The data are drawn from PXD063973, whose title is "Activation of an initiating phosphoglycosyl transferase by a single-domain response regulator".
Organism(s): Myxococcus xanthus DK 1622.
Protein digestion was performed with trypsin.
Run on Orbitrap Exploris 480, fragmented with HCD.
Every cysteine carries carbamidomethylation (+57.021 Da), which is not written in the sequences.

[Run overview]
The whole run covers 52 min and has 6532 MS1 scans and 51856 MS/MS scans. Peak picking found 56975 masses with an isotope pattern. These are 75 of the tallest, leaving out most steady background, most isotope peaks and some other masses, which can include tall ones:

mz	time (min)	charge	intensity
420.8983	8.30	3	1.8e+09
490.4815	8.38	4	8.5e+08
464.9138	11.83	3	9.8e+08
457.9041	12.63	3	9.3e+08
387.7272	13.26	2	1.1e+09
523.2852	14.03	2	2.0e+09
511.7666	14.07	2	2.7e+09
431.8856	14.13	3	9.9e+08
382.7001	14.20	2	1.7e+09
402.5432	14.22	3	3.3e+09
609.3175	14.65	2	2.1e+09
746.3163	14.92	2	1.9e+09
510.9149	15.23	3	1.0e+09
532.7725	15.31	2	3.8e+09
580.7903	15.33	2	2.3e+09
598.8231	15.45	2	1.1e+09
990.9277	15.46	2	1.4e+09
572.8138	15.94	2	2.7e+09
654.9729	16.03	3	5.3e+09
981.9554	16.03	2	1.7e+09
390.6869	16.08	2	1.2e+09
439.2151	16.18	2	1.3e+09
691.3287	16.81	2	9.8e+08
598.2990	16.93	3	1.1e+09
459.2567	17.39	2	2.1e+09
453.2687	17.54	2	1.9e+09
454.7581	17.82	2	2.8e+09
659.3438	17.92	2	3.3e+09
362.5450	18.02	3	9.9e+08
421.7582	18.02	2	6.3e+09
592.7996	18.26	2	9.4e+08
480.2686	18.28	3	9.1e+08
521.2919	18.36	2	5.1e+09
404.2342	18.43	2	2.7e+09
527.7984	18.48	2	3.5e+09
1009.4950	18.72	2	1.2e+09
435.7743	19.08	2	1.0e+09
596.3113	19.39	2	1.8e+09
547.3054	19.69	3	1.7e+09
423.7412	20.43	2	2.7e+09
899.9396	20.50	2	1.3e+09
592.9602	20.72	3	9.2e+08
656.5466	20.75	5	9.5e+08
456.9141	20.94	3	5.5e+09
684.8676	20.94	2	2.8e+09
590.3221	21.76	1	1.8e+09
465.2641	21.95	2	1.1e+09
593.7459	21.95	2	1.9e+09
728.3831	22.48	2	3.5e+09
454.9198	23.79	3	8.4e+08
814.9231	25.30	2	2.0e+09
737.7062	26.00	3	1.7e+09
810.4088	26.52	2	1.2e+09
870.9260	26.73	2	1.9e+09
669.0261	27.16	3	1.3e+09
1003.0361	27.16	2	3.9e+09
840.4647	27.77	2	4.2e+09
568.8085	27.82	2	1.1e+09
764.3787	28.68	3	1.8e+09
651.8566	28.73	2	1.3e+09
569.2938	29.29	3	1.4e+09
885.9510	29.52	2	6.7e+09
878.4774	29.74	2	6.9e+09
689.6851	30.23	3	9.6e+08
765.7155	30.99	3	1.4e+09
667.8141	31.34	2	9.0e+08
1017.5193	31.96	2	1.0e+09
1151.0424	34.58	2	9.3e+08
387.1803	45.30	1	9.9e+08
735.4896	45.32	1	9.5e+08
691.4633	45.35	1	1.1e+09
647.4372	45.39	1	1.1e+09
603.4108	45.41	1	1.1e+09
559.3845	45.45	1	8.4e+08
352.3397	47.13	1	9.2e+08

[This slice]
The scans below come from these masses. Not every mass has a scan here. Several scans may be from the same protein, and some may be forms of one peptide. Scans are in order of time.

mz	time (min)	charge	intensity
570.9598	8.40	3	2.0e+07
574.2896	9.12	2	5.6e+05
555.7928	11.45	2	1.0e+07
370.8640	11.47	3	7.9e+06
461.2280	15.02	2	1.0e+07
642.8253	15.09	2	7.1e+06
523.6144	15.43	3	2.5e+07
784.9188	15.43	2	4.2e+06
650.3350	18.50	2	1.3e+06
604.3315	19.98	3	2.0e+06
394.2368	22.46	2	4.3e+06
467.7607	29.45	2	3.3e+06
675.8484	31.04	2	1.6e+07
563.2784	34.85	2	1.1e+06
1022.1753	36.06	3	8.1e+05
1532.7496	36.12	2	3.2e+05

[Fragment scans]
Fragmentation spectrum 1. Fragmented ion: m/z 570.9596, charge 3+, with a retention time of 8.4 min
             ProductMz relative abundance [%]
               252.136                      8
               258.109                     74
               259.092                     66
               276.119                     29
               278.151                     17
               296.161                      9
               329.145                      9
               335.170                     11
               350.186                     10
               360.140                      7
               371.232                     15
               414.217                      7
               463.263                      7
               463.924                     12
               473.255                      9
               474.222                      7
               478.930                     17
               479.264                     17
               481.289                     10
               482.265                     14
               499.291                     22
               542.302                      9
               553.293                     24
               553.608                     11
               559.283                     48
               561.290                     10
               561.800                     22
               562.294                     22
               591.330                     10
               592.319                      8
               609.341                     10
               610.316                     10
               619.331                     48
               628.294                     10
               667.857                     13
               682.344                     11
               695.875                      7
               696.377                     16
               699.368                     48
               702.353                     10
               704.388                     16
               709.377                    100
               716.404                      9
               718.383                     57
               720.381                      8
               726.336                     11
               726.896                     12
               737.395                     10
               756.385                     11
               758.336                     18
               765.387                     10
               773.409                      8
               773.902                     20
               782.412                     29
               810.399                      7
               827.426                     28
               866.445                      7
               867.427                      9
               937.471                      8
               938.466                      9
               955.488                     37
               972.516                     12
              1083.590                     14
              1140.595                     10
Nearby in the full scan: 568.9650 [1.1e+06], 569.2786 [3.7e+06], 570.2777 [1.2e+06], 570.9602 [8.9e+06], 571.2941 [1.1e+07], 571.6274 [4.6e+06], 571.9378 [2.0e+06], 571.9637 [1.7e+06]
Peak assignments: y2 at 276.119; y4 at 474.222; y6 at 628.294; y7 at 756.385; b3 at 371.232; b4 at 499.291; b6 at 699.368; b6 2+ at 350.186; b7 at 827.426; b7 2+ at 414.217; b8 at 955.488; b9 at 1083.590; b9 2+ at 542.302; b10 at 1140.595; b11 2+ at 619.331; b12 2+ at 667.857; b13 2+ at 718.383; b14 2+ at 782.412; y2-H2O at 258.109; y2-NH3 at 259.092; y3-NH3 at 360.140; y8-H2O at 866.445; y8-NH3 at 867.427; y13-H2O 2+ at 726.336; b4-NH3 at 482.265; b5-NH3 at 553.293; b6-NH3 at 682.344; b7-NH3 at 810.399; b8-H2O at 937.471; b8-NH3 at 938.466; b10-H2O 2+ at 561.800; b10-NH3 2+ at 562.294; b11-H2O 2+ at 610.316; b13-H2O 2+ at 709.377; b14-H2O 2+ at 773.409; b14-NH3 2+ at 773.902; int GPP at 252.136; int PPT-H2O at 278.151; int PPT at 296.161; int EQA at 329.145
Possible identities:
1) KLEQAEQQKGPPTQE (prob. 99%)
From: Transcriptional regulator (MXAN_5814, Q1D072)

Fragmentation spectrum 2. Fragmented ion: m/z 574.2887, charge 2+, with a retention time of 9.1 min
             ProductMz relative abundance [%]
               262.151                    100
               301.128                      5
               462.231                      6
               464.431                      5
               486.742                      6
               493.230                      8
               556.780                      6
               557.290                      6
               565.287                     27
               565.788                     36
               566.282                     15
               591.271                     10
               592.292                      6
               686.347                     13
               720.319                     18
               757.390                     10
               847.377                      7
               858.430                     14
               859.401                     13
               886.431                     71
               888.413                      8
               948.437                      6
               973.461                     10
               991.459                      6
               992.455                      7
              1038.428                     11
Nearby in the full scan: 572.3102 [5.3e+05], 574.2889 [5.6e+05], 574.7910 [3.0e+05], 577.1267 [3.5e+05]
Peak assignments: y2 at 262.151; y4 at 462.231; y5 at 591.271; y6 at 720.319; b6 at 686.347; b7 at 757.390; b8 at 886.431; b9 at 973.461; y7-NH3 at 859.401; y8-NH3 2+ at 486.742; a8 at 858.430; precursor-H2O 2+ at 565.287; precursor-H2O 2+ 13C at 565.788
Possible identities:
1) ASIREEAESR (prob. 99%)
From: Transcriptional regulator (MXAN_5814, Q1D072)

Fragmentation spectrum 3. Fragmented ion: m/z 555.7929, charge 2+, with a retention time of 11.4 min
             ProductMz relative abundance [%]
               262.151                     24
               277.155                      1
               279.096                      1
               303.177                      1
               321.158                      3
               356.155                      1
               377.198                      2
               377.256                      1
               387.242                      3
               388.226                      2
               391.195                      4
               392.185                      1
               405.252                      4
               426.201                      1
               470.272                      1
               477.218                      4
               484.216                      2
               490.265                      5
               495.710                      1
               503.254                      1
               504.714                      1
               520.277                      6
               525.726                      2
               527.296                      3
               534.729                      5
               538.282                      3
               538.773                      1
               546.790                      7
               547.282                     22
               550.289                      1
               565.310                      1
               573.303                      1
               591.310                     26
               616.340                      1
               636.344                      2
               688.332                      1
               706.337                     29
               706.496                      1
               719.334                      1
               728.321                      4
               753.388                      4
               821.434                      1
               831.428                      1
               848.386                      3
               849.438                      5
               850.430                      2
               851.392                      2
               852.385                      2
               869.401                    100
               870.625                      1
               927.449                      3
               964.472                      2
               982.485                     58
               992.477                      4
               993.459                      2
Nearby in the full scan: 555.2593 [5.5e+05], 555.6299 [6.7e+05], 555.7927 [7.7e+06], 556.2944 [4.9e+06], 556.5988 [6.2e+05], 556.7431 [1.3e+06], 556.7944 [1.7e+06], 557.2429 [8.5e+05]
Peak assignments: y2 at 262.151; y3 at 391.195; y4 at 490.265; y5 at 591.310; y6 at 706.337; y7 at 869.401; y8 at 982.485; b3 at 405.252; b4 at 520.277; b7 at 849.438; y5-H2O at 573.303; y6-H2O at 688.332; y7-H2O at 851.392; y7-H2O 2+ at 426.201; y8-H2O at 964.472; b3-H2O at 387.242; b3-NH3 at 388.226; b4-NH3 at 503.254; b7-H2O at 831.428; a3 at 377.256; precursor-H2O 2+ at 546.790; precursor-NH3 2+ at 547.282; int LY at 277.155; int YD at 279.096; int LYD at 392.185
Possible identities:
1) KLYDTVESR (prob. 99%)
From: Transcriptional regulator (MXAN_5814, Q1D072)

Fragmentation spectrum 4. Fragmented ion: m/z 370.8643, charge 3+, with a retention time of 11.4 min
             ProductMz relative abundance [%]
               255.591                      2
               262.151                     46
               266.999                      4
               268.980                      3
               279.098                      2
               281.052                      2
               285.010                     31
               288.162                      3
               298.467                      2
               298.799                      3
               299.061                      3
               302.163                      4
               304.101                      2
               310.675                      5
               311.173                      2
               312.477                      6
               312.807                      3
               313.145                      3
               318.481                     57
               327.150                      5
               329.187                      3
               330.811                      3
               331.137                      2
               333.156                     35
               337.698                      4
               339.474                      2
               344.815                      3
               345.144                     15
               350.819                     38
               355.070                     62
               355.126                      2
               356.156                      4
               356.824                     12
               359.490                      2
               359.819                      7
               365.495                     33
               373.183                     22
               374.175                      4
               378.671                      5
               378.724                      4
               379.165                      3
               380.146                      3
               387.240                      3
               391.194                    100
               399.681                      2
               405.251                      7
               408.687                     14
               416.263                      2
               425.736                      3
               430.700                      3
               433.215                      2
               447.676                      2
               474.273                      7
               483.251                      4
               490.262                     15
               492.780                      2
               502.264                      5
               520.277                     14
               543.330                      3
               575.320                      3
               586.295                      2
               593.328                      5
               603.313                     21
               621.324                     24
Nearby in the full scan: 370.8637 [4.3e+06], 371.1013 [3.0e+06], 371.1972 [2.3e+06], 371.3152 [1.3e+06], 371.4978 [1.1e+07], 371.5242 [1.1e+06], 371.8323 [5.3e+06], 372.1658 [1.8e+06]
The same neutral mass as scan 3, at another charge and at about the same time. Shared peaks include scan 3's b3, b4, y2, y3 and y4.
Peak assignments: y2 at 262.151; y3 at 391.194; y4 at 490.262; b3 at 405.251; b4 at 520.277; b5 at 621.324; y3-H2O at 373.183; b3-H2O at 387.240; b4-H2O at 502.264; b5-H2O at 603.313; b5-H2O 2+ at 302.163; a5 at 593.328; int YDT at 380.146
Possible identities:
1) KLYDTVESR (prob. 99%)
From: Transcriptional regulator (MXAN_5814, Q1D072)

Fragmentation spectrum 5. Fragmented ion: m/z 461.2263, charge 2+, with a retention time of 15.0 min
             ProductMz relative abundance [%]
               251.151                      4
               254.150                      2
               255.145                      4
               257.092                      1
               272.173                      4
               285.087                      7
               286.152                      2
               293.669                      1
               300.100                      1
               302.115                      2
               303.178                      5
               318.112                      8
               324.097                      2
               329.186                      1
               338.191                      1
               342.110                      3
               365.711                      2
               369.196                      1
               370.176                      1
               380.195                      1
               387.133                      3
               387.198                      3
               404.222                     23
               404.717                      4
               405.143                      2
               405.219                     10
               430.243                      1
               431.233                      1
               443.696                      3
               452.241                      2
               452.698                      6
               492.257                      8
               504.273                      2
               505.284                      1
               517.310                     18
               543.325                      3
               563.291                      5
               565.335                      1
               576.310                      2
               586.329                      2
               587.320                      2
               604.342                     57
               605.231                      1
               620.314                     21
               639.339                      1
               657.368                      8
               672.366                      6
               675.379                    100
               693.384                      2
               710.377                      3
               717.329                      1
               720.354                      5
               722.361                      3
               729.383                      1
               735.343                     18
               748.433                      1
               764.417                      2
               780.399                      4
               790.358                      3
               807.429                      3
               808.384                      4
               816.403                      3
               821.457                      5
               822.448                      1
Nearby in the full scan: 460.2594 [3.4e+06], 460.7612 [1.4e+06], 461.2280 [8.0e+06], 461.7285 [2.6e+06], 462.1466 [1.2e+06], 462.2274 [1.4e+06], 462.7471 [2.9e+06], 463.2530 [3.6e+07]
Peak assignments: y2 at 303.178; y3 at 404.222; y4 at 517.310; y5 at 604.342; y6 at 675.379; y6 2+ at 338.191; b3 at 318.112; b4 at 405.143; y2-NH3 at 286.152; y3-NH3 at 387.198; y5-H2O at 586.329; y5-NH3 at 587.320; y5-H2O 2+ at 293.669; y6-H2O at 657.368; y6-H2O 2+ at 329.186; b3-H2O at 300.100; b4-H2O at 387.133
Possible identities:
1) DMASLTQR (prob. 99%)
From: Transcriptional regulator (MXAN_5814, Q1D072)

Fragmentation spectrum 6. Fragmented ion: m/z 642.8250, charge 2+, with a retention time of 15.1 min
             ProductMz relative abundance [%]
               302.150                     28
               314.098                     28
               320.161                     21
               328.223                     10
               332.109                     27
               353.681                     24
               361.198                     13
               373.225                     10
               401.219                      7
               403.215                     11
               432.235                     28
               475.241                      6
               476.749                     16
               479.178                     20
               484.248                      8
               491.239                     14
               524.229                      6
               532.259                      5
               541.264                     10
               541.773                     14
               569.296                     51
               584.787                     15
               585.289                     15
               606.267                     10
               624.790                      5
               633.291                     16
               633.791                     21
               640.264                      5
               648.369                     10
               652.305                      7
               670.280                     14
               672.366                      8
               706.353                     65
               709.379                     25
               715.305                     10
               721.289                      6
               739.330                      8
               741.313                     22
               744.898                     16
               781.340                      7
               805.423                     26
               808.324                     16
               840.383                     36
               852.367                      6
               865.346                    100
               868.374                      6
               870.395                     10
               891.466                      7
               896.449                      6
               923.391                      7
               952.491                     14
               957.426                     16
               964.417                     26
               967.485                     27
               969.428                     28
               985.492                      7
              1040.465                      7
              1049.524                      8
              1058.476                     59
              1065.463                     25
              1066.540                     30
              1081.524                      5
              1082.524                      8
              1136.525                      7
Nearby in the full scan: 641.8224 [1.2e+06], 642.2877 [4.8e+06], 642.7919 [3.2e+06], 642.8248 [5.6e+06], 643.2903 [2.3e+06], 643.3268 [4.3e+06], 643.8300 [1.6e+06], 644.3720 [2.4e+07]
Peak assignments: y9 at 870.395; y10 at 957.426; y11 at 1058.476; b3 at 328.223; b9 at 896.449; b10 at 967.485; b10 2+ at 484.248; y11-H2O at 1040.465; b10-H2O 2+ at 475.241
Possible identities:
1) LITSGASHEAVEA (prob. 99%)
From: Encapsulin nanocompartment cargo protein EncC (encC, Q1D3Y8)

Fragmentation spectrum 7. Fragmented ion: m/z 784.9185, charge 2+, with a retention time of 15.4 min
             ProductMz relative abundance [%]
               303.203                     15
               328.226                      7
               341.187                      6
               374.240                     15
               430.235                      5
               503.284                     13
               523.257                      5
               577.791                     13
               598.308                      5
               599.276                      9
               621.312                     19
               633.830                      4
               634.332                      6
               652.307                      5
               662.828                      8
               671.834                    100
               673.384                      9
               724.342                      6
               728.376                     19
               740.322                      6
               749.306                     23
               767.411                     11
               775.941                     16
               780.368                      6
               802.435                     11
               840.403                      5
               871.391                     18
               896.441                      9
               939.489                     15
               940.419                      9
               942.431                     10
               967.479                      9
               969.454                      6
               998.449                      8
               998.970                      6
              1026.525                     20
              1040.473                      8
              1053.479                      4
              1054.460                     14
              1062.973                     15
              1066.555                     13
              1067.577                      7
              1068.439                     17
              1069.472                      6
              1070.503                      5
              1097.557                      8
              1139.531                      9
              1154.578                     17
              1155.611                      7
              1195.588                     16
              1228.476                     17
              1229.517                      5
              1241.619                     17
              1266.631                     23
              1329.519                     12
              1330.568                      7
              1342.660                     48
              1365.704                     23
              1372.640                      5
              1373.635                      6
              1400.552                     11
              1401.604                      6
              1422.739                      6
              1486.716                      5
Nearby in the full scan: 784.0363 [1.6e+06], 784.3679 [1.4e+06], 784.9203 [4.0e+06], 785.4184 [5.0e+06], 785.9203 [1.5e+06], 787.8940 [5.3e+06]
Against scan 6, the neutral mass is about 284.19 Da heavier. Recurring here: that scan's b3, b9 and b10. Moved by the same mass: scan 6's y9 to 1154.578 (y12 here), y10 to 1241.619 (y13 here), y11 to 1342.660 (y14 here).
Peak assignments: y3 at 303.203; y4 at 374.240; y5 at 503.284; y7 at 673.384; y8 at 802.435; y9 at 939.489; y10 at 1026.525; y11 at 1097.557; y12 at 1154.578; y12 2+ at 577.791; y13 at 1241.619; y13 2+ at 621.312; y14 at 1342.660; y14 2+ at 671.834; y15 2+ at 728.376; b3 at 328.226; b8 at 767.411; b9 at 896.441; b10 at 967.479; b11 at 1066.555; b12 at 1195.588; b12 2+ at 598.308; b13 at 1266.631; b13 2+ at 633.830; b14 at 1365.704; b15 at 1422.739; y14-H2O 2+ at 662.828; b13 2+ 13C at 634.332
Possible identities:
1) LITSGASHEAVEAVGK (prob. 99%)
From: Encapsulin nanocompartment cargo protein EncC (encC, Q1D3Y8)

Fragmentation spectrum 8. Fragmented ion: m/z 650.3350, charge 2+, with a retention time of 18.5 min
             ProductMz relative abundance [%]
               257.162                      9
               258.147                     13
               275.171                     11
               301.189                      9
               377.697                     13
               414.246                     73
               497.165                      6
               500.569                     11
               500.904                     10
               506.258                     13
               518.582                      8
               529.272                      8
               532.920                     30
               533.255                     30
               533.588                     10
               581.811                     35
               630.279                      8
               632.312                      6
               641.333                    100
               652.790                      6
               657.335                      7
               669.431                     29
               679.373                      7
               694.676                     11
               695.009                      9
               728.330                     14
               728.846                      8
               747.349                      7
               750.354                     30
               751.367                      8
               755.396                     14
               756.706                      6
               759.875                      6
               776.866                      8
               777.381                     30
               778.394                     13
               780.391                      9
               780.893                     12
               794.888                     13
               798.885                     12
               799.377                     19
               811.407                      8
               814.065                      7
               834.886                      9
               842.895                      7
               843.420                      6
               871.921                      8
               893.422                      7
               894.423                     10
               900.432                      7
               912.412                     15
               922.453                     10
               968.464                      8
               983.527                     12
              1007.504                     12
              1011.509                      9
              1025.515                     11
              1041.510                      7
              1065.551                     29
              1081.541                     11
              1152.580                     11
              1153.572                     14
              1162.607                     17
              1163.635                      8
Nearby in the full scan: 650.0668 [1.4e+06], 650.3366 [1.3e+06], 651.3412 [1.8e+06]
Peak assignments: y2 at 275.171; y6 at 679.373; y10 at 1065.551; y11 at 1162.607; y11 2+ at 581.811; b9 at 912.412; b10 at 1025.515; b11 at 1153.572; y2-H2O at 257.162; y2-NH3 at 258.147; b8-H2O at 747.349; b9-H2O at 894.423; b10-H2O at 1007.504; precursor-H2O 2+ at 641.333
Possible identities:
1) HPGESISGFIQK (prob. 99%)
From: Transcriptional regulator (MXAN_5814, Q1D072)

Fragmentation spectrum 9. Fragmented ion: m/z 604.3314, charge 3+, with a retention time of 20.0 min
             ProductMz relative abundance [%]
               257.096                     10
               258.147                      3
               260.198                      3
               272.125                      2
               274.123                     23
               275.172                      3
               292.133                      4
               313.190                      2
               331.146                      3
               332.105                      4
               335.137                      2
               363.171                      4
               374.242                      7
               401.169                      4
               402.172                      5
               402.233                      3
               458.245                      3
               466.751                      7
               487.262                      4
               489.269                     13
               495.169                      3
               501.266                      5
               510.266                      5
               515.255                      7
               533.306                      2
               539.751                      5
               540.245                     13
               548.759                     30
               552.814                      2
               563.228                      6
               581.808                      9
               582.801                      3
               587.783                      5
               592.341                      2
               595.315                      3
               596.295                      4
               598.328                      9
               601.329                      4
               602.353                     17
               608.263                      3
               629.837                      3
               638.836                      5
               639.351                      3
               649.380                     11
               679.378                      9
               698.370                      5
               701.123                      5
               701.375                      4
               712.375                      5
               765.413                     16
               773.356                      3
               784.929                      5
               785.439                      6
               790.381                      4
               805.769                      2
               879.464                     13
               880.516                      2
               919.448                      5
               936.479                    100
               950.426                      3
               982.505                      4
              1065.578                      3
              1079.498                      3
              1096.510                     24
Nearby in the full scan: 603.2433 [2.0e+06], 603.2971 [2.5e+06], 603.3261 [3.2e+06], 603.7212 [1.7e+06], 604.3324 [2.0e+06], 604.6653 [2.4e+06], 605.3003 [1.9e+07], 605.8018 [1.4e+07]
Compared with scan 8, this peptide measures about 511.32 Da heavier. Shared peaks include that scan's y2, y6 and y11 2+.
Peak assignments: y2 at 275.172; y5 at 592.341; y6 at 679.378; y11 2+ at 581.808; y14 2+ at 784.929; b5 at 649.380; b7 2+ at 402.233; b8 2+ at 466.751; b9 2+ at 510.266; b12 2+ at 638.836; b13 2+ at 712.375; y2-NH3 at 258.147; b7-H2O at 785.439; b8-NH3 2+ at 458.245; b9-H2O 2+ at 501.266; b11-H2O 2+ at 601.329; b12-H2O 2+ at 629.837; precursor-H2O 3+ at 598.328
Possible identities:
1) EIIRHPGESISGFIQK (prob. 99%)
From: Transcriptional regulator (MXAN_5814, Q1D072)
Apparently also in the isolation window: LCGNYIDNIK, 2+, precursor 605.30. Ions: y2 at 260.198; b2 at 274.123; b3 at 331.146; y3 at 374.242; y4 at 489.269; y5 at 602.353; y6 at 765.413; y8 at 936.479; y9 at 1096.510

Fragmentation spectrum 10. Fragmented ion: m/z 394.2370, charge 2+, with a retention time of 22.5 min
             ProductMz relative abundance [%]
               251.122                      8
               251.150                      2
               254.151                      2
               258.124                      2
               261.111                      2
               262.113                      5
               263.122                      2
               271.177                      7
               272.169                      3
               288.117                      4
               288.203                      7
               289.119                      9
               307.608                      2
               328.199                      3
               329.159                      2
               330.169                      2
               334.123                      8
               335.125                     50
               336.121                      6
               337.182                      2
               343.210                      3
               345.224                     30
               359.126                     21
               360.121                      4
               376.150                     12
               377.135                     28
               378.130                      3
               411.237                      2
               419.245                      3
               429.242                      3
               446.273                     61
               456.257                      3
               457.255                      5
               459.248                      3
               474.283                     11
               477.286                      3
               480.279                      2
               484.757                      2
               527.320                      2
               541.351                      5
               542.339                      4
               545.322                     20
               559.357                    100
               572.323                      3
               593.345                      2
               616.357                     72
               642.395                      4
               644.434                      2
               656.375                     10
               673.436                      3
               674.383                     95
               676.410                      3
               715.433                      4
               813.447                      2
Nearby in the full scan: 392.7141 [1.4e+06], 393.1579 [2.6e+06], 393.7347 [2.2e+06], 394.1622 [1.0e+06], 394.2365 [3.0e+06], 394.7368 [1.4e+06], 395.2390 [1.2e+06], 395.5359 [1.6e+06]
Peak assignments: y2 at 288.203; y3 at 345.224; y4 at 446.273; y5 at 559.357; y6 at 674.383; y2-NH3 at 271.177; y3-NH3 at 328.199; y4-NH3 at 429.242; y5-H2O at 541.351; y6-H2O at 656.375
Possible identities:
1) LDLTGLR (prob. 95%)
From: Hydrolase, alpha/beta fold family (MXAN_0158, Q1DFY2)

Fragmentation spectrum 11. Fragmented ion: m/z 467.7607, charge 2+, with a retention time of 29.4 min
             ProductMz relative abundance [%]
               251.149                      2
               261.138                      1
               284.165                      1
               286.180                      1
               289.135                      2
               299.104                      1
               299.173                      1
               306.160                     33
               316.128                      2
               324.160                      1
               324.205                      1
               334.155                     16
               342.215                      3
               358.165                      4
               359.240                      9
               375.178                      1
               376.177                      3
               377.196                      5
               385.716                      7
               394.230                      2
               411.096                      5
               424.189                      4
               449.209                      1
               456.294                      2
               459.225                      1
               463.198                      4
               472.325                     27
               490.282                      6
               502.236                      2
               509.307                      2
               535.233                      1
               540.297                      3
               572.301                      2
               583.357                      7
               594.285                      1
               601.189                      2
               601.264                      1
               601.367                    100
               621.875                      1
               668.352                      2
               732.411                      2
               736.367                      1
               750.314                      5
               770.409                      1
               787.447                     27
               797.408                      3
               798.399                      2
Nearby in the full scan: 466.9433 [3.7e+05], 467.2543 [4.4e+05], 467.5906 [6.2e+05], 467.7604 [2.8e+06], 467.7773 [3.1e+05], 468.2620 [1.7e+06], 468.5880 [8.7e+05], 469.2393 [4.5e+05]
Peak assignments: y3 at 359.240; y4 at 472.325; y5 at 601.367; y6 at 787.447; y6 2+ at 394.230; b2 at 334.155; b3 at 463.198; y3-NH3 at 342.215; y5-H2O at 583.357; y6-NH3 2+ at 385.716; a2 at 306.160; int WE at 316.128
Possible identities:
1) FWELIAR (prob. 95%)
From: Encapsulin nanocompartment cargo protein EncC (encC, Q1D3Y8)

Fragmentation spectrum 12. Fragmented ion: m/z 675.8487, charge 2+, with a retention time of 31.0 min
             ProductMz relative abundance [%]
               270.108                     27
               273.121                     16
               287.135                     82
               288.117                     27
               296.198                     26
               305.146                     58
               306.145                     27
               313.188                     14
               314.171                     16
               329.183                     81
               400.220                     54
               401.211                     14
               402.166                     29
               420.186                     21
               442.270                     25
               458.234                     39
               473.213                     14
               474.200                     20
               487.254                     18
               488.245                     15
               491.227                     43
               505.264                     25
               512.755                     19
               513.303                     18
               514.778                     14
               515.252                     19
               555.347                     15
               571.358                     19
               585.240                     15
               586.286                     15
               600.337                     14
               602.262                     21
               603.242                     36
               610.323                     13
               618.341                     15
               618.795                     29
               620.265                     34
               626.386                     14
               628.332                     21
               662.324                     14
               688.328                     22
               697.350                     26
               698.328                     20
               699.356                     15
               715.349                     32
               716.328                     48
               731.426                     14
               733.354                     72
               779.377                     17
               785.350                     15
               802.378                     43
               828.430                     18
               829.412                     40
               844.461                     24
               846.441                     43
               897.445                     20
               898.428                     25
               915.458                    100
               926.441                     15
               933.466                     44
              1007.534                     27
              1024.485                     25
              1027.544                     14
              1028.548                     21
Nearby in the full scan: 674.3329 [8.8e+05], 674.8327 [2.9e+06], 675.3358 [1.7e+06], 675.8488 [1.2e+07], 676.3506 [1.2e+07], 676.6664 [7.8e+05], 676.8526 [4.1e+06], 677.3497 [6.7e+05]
Peak assignments: -
Possible identities: unidentified

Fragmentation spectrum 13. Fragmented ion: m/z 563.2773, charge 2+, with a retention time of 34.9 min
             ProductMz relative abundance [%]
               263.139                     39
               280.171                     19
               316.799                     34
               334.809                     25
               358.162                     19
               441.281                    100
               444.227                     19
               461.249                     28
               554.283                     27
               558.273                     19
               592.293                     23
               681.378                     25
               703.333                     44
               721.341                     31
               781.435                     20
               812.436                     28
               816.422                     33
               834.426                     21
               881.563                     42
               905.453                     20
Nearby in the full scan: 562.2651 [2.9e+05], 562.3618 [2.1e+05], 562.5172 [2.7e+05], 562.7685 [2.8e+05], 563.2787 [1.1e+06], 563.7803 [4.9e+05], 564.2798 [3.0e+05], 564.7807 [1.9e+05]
Peak assignments: b2 at 263.139; b5 at 592.293; b6 at 721.341; b7 at 834.426; b8 at 905.453; b6-H2O at 703.333; b7-H2O at 816.422; int LDE at 358.162
Possible identities:
1) YVTLDEIAAM (prob. 99%)
From: Transcriptional regulator (MXAN_5814, Q1D072)

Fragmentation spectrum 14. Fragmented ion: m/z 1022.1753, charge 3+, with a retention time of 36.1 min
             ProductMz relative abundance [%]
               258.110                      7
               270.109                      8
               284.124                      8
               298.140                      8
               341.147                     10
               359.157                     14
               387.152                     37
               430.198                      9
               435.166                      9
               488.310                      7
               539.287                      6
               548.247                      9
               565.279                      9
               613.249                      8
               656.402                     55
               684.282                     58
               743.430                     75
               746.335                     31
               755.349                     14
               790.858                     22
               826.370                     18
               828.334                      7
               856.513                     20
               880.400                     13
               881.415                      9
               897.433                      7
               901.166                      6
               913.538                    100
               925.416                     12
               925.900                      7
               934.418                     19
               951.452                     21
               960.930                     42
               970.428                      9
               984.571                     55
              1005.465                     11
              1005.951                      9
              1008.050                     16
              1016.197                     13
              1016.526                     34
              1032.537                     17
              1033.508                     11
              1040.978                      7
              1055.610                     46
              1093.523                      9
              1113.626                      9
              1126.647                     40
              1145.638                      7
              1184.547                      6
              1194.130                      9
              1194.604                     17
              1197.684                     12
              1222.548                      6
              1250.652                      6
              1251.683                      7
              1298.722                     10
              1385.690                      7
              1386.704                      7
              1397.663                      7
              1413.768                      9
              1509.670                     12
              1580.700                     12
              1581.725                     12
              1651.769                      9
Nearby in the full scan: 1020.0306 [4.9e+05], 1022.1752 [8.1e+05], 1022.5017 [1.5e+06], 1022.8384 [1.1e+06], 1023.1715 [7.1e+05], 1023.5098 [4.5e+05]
Peak assignments: y4 at 488.310; y6 at 656.402; y7 at 743.430; y8 at 856.513; y9 at 913.538; y10 at 984.571; y11 at 1055.610; y12 at 1126.647; y13 at 1197.684; y14 at 1298.722; y15 at 1413.768; b3 at 258.110; b4 at 387.152; b6 at 613.249; b7 at 684.282; b9 at 880.400; b10 at 951.452; b12 at 1093.523; b13 at 1222.548; b16 at 1509.670; b17 at 1580.700; b18 at 1651.769; a4 at 359.157; int GEP at 284.124; int PEA at 298.140; int PVAAAE at 539.287
Possible identities:
1) AEGEPEAPVAAAEDTAAADTAAAAGLSPADLLK (prob. 90%)
From: Transcriptional regulator (MXAN_5814, Q1D072)

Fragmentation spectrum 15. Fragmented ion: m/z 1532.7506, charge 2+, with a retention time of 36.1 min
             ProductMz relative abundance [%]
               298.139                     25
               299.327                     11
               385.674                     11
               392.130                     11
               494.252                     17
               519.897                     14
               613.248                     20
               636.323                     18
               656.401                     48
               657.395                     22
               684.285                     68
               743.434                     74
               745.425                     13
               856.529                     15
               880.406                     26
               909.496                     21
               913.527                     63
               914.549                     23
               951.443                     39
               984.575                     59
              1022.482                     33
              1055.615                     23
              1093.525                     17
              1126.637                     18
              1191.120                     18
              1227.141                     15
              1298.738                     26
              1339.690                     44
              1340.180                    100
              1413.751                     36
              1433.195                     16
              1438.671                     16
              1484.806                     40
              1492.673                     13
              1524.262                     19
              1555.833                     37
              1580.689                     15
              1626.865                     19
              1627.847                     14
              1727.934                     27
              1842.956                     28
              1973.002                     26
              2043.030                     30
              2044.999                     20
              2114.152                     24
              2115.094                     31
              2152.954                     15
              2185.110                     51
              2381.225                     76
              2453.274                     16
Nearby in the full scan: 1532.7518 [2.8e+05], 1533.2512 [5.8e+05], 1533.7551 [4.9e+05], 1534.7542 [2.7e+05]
Same neutral mass as scan 14, in a different charge state and at about the same time. Shared peaks include scan 14's y7, y8, y9, y10, y11, y12, y14 and y15.
Peak assignments: y6 at 656.401; y7 at 743.434; y8 at 856.529; y9 at 913.527; y10 at 984.575; y11 at 1055.615; y12 at 1126.637; y14 at 1298.738; y15 at 1413.751; y16 at 1484.806; y17 at 1555.833; y18 at 1626.865; y19 at 1727.934; y20 at 1842.956; y22 at 2043.030; y24 at 2185.110; y26 at 2381.225; y26 2+ at 1191.120; y29 2+ at 1339.690; b6 at 613.248; b7 at 684.285; b9 at 880.406; b10 at 951.443; b11 at 1022.482; b12 at 1093.525; b17 at 1580.689; precursor-NH3 2+ at 1524.262; int PEA at 298.139; y29 2+ 13C at 1340.180
Possible identities:
1) AEGEPEAPVAAAEDTAAADTAAAAGLSPADLLK (prob. 99%)
From: Transcriptional regulator (MXAN_5814, Q1D072)

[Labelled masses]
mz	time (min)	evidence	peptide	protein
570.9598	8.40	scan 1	KLEQAEQQKGPPTQE	Transcriptional regulator (Q1D072)
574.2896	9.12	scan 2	ASIREEAESR	Transcriptional regulator (Q1D072)
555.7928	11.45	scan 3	KLYDTVESR	Transcriptional regulator (Q1D072)
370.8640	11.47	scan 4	KLYDTVESR	Transcriptional regulator (Q1D072)
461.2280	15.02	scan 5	DMASLTQR	Transcriptional regulator (Q1D072)
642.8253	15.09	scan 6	LITSGASHEAVEA	encC
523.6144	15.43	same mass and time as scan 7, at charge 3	LITSGASHEAVEAVGK	encC
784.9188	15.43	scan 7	LITSGASHEAVEAVGK	encC
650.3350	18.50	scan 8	HPGESISGFIQK	Transcriptional regulator (Q1D072)
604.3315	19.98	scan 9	EIIRHPGESISGFIQK	Transcriptional regulator (Q1D072)
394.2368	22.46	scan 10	LDLTGLR	Hydrolase, alpha/beta fold family (Q1DFY2)
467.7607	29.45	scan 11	FWELIAR	encC
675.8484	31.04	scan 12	not assigned	-
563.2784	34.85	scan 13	YVTLDEIAAM	Transcriptional regulator (Q1D072)
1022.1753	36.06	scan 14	AEGEPEAPVAAAEDTAAADTAAAAGLSPADLLK	Transcriptional regulator (Q1D072)
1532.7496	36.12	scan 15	AEGEPEAPVAAAEDTAAADTAAAAGLSPADLLK	Transcriptional regulator (Q1D072)

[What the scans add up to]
- Scans 1, 2, 3, 4, 5, 8, 9, 13, 14 and 15: 8 peptides of Transcriptional regulator (MXAN_5814, Q1D072). These scans cover residues 24-42, 86-101, 108-117, 131-163, 197-204 and 211-225 of its 225 residues.
- Scans 6, 7 and 11: 3 peptides of Encapsulin nanocompartment cargo protein EncC (encC, Q1D3Y8). These scans cover residues 68-74 and 92-107 of its 130 residues.